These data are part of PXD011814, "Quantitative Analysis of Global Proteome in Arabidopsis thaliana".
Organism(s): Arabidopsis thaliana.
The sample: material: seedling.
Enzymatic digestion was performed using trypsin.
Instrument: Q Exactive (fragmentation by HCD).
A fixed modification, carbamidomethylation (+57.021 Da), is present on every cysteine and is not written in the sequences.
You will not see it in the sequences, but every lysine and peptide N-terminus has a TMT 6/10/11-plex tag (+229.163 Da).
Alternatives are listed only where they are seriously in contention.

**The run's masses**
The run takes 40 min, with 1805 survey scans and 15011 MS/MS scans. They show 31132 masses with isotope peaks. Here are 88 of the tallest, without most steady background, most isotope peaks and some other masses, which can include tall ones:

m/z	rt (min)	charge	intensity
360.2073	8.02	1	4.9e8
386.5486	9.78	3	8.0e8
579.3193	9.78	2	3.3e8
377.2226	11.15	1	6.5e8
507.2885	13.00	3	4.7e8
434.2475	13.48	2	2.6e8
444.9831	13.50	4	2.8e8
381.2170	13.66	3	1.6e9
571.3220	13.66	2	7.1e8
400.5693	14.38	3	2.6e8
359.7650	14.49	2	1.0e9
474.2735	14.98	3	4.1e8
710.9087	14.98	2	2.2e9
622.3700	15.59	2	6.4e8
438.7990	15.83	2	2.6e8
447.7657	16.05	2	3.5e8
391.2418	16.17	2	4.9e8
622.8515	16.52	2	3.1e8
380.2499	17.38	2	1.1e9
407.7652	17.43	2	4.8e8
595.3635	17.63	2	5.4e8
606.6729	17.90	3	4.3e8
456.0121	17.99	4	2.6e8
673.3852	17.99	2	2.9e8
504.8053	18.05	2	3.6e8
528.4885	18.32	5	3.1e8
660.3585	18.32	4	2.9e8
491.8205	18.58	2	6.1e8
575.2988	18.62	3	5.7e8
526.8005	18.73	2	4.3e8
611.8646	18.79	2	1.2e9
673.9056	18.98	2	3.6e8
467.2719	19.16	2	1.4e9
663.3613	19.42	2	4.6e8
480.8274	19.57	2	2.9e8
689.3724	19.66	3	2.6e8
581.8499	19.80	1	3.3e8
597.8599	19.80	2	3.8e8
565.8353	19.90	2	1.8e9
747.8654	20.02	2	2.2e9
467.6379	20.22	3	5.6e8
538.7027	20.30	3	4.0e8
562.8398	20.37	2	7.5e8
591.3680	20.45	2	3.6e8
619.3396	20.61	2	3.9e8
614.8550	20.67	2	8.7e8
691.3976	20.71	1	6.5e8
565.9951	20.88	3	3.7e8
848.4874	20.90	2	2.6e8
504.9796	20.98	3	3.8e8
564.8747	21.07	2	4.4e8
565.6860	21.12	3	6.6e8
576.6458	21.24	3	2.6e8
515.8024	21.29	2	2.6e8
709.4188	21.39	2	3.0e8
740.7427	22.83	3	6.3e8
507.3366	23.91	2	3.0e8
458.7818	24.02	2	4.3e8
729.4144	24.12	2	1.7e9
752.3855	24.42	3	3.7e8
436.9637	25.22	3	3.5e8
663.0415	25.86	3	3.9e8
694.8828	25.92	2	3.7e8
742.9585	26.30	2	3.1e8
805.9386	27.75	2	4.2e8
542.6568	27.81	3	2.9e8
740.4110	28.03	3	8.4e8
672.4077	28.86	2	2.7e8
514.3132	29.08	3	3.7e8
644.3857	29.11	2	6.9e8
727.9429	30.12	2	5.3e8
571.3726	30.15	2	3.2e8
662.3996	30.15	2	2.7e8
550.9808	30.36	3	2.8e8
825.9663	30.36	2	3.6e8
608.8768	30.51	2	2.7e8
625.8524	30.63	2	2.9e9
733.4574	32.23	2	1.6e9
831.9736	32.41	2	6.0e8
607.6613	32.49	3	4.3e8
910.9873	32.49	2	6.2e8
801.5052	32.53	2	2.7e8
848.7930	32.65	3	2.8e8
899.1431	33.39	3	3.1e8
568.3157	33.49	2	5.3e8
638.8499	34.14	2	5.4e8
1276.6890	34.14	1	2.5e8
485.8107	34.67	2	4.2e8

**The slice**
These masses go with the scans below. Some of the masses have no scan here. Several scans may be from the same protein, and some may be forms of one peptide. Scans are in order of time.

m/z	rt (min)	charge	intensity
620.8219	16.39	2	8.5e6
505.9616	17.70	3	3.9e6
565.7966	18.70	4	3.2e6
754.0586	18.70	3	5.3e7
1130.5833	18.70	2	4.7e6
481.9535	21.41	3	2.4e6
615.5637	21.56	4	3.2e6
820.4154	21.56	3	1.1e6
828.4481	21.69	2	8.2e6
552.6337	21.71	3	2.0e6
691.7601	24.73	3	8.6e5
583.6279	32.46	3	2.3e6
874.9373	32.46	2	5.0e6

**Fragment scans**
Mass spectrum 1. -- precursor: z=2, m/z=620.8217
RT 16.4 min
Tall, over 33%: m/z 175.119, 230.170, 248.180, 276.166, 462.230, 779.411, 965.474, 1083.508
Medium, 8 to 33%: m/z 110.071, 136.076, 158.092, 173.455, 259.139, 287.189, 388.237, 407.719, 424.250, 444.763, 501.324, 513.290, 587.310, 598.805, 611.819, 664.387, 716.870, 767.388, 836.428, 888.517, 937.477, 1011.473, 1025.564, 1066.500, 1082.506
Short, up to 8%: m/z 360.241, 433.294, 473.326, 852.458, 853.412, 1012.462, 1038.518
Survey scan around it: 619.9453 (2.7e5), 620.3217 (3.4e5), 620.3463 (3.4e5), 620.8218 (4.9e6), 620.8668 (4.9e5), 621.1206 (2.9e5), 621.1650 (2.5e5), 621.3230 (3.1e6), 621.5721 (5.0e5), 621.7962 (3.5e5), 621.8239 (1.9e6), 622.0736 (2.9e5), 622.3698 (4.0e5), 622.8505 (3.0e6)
Best match: GTLYDGETR
Assignment confidence: very high, 99%
Next best: nothing close
Source protein: GroES-like zinc-binding alcohol dehydrogenase family protein (HER2, F4KAS6)
Fragment assignments:
136.076: Imm-Y
158.092: y1-NH3
175.119: y1
230.170: cleaved tag
259.139: y2-NH3
276.166: y2
287.189: b1
360.241: a2
388.237: b2
462.230: y4
473.326: a3
501.324: b3
611.819: parent-H2O^2
664.387: b4
779.411: b5
836.428: b6
853.412: y7
937.477: a7
965.474: b7

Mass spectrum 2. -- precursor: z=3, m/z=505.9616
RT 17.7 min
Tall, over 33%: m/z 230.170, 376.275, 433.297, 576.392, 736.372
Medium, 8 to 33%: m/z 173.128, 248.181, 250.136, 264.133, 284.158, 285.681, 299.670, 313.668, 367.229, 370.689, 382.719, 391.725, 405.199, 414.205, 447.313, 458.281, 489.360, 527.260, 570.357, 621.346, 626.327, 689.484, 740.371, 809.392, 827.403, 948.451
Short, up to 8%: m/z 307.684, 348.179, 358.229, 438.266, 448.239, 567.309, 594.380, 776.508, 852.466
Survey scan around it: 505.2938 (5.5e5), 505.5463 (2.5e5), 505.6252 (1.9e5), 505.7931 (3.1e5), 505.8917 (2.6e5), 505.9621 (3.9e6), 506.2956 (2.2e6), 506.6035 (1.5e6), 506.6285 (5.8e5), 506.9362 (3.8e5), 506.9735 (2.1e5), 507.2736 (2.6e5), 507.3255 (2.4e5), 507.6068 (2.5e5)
Best match: HCVNSISLK
Assignment confidence: very high, 99%
Next best: nothing close
Source protein: Peptide methionine sulfoxide reductase B2, chloroplastic (MSRB2, Q9C5C8)
Fragment assignments:
230.170: cleaved tag
264.133: b2^2
313.668: b3^2
367.229: b1
370.689: b4^2
376.275: y1
405.199: b5-H2O^2
414.205: b5^2
489.360: y2
527.260: b2
576.392: y3
626.327: b3
740.371: b4
776.508: y5
809.392: b5-H2O
827.403: b5

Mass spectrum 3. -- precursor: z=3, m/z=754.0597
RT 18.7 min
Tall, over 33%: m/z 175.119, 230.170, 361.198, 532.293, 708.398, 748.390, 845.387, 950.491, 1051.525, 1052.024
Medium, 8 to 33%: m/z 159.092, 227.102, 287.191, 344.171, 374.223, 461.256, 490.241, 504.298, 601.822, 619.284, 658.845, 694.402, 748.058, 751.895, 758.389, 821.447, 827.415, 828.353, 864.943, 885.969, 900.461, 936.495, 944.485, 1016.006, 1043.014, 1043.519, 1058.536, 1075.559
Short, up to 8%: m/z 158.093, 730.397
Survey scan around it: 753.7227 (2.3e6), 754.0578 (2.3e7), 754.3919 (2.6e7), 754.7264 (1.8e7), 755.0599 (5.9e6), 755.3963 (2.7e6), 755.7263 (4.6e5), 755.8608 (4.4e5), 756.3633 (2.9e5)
Best match: GSSAPESVNKPEEEWR
Assignment confidence: very high, 99%
Next best: nothing close
Source protein: Peptide methionine sulfoxide reductase B2, chloroplastic (MSRB2, Q9C5C8)
Fragment assignments:
158.093: y1-NH3
159.092: Imm-W
175.119: y1
227.102: PE internal
230.170: cleaved tag
287.191: b1
344.171: y2-NH3
361.198: y2
374.223: b2
461.256: b3
490.241: y3
504.298: a4
532.293: b4
601.822: y7^2
619.284: y4
658.845: y8^2
708.398: b10^2
730.397: a6
748.058: parent-H2O^3
748.390: parent-NH3^3
751.895: y10^2
758.389: b6
821.447: b12^2
827.415: b7-H2O
828.353: y6-NH3
845.387: y6
864.943: y12^2
885.969: b13^2
900.461: y13^2
944.485: b8
950.491: b14^2
1058.536: b9

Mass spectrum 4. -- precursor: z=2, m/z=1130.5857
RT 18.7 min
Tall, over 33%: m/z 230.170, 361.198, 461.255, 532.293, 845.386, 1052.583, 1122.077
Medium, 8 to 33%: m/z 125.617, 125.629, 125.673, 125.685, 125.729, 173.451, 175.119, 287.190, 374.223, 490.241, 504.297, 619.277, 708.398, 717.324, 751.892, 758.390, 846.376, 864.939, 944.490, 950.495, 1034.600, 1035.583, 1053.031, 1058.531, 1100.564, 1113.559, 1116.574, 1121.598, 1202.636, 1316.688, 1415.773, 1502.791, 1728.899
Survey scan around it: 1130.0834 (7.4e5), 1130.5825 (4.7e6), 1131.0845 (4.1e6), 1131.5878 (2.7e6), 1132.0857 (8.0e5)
Same neutral mass as scan 3, in a different charge state and at about the same time. Shared peaks include that scan's b14^2, y1, y2, y3, y4, y6, y10^2 and y12^2.
Best match: GSSAPESVNKPEEEWR
Assignment confidence: very high, 99%
Next best: nothing close
Source protein: Peptide methionine sulfoxide reductase B2, chloroplastic (MSRB2, Q9C5C8)
Fragment assignments:
175.119: y1
230.170: cleaved tag
287.190: b1
361.198: y2
374.223: b2
461.255: b3
490.241: y3
504.297: a4
532.293: b4
619.277: y4
708.398: b10^2
751.892: y10^2
758.390: b6
845.386: y6
864.939: y12^2
944.490: b8
950.495: b14^2
1058.531: b9
1122.077: parent-NH3^2
1202.636: y7
1316.688: y8
1415.773: b10
1502.791: y10

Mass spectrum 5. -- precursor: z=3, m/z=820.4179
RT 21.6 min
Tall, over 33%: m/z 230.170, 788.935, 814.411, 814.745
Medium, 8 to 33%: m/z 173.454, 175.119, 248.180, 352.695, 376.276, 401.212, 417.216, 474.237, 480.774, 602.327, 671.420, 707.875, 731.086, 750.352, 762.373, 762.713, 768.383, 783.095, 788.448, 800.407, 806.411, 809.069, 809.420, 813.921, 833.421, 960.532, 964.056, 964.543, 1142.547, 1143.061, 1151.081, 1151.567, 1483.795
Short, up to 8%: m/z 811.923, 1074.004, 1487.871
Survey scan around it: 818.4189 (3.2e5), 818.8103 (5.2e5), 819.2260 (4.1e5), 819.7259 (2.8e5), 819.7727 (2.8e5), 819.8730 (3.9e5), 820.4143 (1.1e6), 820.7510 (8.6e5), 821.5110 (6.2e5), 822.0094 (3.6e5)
Best match: DEKEWGPNPDEFRPER
Assignment confidence: very high, 99%
Next best: nothing close
Source protein: Cytochrome P450 83A1 (CYP83A1, P48421)
Fragment assignments:
175.119: y1
230.170: cleaved tag
352.695: y5^2
401.212: y3
417.216: y6^2
474.237: b2
480.774: b4^2
602.327: b6^2
707.875: b8^2
750.352: y12^2
813.921: b10^2
814.411: parent-H2O^3
814.745: parent-NH3^3
833.421: y6
960.532: b4
1143.061: b15^2

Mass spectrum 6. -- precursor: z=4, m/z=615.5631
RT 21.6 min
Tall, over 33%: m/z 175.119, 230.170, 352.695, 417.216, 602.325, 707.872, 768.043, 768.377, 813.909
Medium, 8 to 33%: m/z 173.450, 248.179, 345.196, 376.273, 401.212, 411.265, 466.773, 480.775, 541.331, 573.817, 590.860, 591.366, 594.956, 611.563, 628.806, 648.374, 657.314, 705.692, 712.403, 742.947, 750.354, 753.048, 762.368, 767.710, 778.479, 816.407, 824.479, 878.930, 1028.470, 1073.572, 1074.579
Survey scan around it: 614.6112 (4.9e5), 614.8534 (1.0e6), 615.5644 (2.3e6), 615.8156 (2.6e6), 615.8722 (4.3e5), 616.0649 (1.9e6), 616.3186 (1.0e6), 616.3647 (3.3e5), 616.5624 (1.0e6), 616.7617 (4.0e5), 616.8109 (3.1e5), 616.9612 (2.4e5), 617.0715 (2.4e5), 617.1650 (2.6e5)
Same neutral mass as scan 5, at another charge and at about the same time. Shared peaks include scan 5's b6^2, b8^2, b10^2, y1, y3, y5^2, y6^2 and y12^2.
Best match: DEKEWGPNPDEFRPER
Assignment confidence: very high, 99%
Next best: nothing close
Source protein: Cytochrome P450 83A1 (CYP83A1, P48421)
Fragment assignments:
175.119: y1
230.170: cleaved tag
345.196: b1
352.695: y5^2
401.212: y3
417.216: y6^2
480.775: b4^2
573.817: b5^2
602.325: b6^2
628.806: y10^2
657.314: y11^2
705.692: y15^3
707.872: b8^2
750.354: y12^2
813.909: b10^2
816.407: y6-NH3
1028.470: y8-NH3

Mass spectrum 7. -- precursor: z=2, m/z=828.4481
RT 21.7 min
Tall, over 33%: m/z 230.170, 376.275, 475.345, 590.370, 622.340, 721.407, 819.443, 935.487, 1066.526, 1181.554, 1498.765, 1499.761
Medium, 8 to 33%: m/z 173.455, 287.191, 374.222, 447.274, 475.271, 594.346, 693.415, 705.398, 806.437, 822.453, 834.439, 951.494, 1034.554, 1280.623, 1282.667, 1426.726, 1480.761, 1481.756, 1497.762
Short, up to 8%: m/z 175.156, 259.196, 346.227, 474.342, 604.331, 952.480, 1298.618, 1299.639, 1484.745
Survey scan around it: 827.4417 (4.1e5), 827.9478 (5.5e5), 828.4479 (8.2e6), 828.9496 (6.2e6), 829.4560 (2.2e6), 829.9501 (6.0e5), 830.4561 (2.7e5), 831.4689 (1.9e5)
Best match: GSTFVTEDDVK
Assignment confidence: very high, 99%
Next best: nothing close
Source protein: Cytochrome P450 83A1 (CYP83A1, P48421)
Fragment assignments:
230.170: cleaved tag
259.196: a1
287.191: b1
346.227: a2
374.222: b2
376.275: y1
447.274: a3
475.271: b3
475.345: y2
590.370: y3
594.346: a4
604.331: b4-H2O
622.340: b4
693.415: a5
705.398: y4
721.407: b5
819.443: parent-H2O^2
822.453: b6
834.439: y5
935.487: y6
951.494: b7
1034.554: y7
1066.526: b8
1181.554: b9
1280.623: b10
1282.667: y9

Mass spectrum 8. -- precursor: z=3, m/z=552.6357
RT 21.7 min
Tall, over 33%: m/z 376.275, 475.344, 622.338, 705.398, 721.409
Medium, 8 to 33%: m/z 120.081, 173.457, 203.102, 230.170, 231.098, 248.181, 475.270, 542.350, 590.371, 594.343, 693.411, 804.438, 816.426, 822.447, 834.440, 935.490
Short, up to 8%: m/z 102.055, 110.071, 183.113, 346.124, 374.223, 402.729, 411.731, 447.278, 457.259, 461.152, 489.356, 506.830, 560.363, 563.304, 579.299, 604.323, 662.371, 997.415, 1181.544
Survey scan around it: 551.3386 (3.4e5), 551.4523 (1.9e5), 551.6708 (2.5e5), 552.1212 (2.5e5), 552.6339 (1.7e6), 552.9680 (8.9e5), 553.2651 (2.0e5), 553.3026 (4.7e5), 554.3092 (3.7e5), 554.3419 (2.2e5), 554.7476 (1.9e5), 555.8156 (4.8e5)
Same neutral mass as scan 7, in a different charge state and at about the same time. Shared peaks include that scan's b6, b9, y1, y2, y3, y4, y5 and y6.
Best match: GSTFVTEDDVK
Assignment confidence: very high, 99%
Next best: nothing close
Source protein: Cytochrome P450 83A1 (CYP83A1, P48421)
Fragment assignments:
102.055: Imm-E
120.081: Imm-F
203.102: TE-CO internal
230.170: cleaved tag
231.098: TE internal
346.124: TED internal
374.223: b2
376.275: y1
447.278: a3
457.259: b3-H2O
461.152: TEDD internal
475.270: b3
475.344: y2
590.371: y3
594.343: a4
604.323: b4-H2O
622.338: b4
693.411: a5
705.398: y4
721.409: b5
804.438: b6-H2O
816.426: y5-H2O
822.447: b6
834.440: y5
935.490: y6
1181.544: b9

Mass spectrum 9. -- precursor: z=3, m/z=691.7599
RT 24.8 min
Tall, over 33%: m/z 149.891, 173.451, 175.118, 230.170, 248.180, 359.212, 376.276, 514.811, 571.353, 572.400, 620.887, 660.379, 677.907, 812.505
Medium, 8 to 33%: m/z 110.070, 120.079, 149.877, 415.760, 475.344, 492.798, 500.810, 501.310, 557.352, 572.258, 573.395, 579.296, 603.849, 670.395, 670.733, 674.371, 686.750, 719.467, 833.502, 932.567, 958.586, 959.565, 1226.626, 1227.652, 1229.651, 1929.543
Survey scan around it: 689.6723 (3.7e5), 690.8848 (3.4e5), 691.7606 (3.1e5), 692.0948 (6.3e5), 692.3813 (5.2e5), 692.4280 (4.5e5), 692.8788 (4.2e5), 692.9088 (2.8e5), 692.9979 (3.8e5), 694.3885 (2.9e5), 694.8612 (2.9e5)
Best match: EKNPTLVNFPVK
Assignment confidence: very high, 99%
Next best: nothing close
Source protein: Ubiquitin C-terminal hydrolases superfamily protein (At4g22285, Q8H148)
Fragment assignments:
120.079: Imm-F
230.170: cleaved tag
359.212: b1
376.276: y1
415.760: b3^2
475.344: y2
514.811: b5^2
571.353: b6^2
572.400: y3
620.887: b7^2
670.395: y10-H2O^2
677.907: b8^2
719.467: y4
812.505: b3-H2O
833.502: y5

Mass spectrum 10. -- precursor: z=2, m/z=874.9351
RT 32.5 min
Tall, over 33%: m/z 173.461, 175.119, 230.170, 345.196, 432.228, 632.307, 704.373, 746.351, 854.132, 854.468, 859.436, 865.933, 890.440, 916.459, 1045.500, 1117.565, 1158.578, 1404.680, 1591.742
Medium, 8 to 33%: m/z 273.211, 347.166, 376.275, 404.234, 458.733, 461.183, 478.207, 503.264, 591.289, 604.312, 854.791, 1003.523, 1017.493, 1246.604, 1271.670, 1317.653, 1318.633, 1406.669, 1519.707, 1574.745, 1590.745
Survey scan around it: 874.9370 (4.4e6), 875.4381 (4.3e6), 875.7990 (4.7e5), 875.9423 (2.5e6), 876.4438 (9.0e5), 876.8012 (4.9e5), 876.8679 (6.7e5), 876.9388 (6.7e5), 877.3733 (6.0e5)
Best match: DSAENLGELLMGDR
Assignment confidence: very high, 99%
Next best: nothing close
Source protein: Transmembrane 9 superfamily member 11 (TMN11, Q9FYQ8)
Fragment assignments:
175.119: y1
230.170: cleaved tag
345.196: b1
347.166: y3
404.234: a2
432.228: b2
461.183: y4-NH3
478.207: y4
503.264: b3
591.289: y5
604.312: a4
632.307: b4
704.373: y6
746.351: b5
859.436: b6
865.933: parent-H2O^2
890.440: y8
916.459: b7
1003.523: y9
1045.500: b8
1117.565: y10
1158.578: b9
1246.604: y11
1271.670: b10
1317.653: y12
1404.680: y13
1574.745: b13

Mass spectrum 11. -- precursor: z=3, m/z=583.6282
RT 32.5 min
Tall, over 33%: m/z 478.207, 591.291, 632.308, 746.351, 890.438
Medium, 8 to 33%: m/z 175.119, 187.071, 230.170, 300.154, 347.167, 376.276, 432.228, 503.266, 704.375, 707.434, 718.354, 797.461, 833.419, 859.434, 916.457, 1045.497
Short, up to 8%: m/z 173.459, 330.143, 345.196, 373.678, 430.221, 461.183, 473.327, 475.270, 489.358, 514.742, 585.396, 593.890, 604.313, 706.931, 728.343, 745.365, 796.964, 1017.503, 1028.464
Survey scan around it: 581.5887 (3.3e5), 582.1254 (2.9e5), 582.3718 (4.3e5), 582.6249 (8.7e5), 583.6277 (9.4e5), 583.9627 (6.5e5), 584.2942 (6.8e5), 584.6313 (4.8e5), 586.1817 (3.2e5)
Same neutral mass as scan 10, in a different charge state and at about the same time. The peaks in common include scan 10's b7, b8, y1, y3, y4, y5, y6 and y8.
Best match: DSAENLGELLMGDR
Assignment confidence: very high, 99%
Next best: nothing close
Source protein: Transmembrane 9 superfamily member 11 (TMN11, Q9FYQ8)
Fragment assignments:
175.119: y1
187.071: GE internal
230.170: cleaved tag
300.154: LGE internal
330.143: y3-NH3
345.196: b1
347.167: y3
432.228: b2
461.183: y4-NH3
475.270: a3
478.207: y4
503.266: b3
591.291: y5
604.313: a4
632.308: b4
704.375: y6
718.354: a5
728.343: b5-H2O
746.351: b5
833.419: y7
859.434: b6
890.438: y8
916.457: b7
1017.503: a8
1028.464: b8-NH3
1045.497: b8

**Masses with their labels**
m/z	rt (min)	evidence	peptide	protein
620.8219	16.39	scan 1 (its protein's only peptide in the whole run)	GTLYDGETR	HER2 (rests on one peptide)
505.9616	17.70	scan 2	HCVNSISLK	MSRB2
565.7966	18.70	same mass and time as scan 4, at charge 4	GSSAPESVNKPEEEWR	MSRB2
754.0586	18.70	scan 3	GSSAPESVNKPEEEWR	MSRB2
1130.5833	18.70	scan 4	GSSAPESVNKPEEEWR	MSRB2
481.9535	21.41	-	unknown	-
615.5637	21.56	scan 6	DEKEWGPNPDEFRPER	CYP83A1
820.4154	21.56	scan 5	DEKEWGPNPDEFRPER	CYP83A1
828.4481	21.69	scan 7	GSTFVTEDDVK	CYP83A1
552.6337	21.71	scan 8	GSTFVTEDDVK	CYP83A1
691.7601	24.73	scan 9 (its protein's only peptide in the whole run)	EKNPTLVNFPVK	Ubiquitin C-terminal hydrolases superfamily protein (Q8H148) (rests on one peptide)
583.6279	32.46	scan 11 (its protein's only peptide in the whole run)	DSAENLGELLMGDR	TMN11 (rests on one peptide)
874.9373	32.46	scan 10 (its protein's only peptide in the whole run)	DSAENLGELLMGDR	TMN11 (rests on one peptide)

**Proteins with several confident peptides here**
- Scans 2, 3 and 4: 2 peptides of Peptide methionine sulfoxide reductase B2, chloroplastic (MSRB2, Q9C5C8). These scans cover residues 66-81 and 186-194 of its 202 residues.
- Scans 5, 6, 7 and 8: 2 peptides of Cytochrome P450 83A1 (CYP83A1, P48421). These scans cover residues 338-348 and 402-417 of its 502 residues.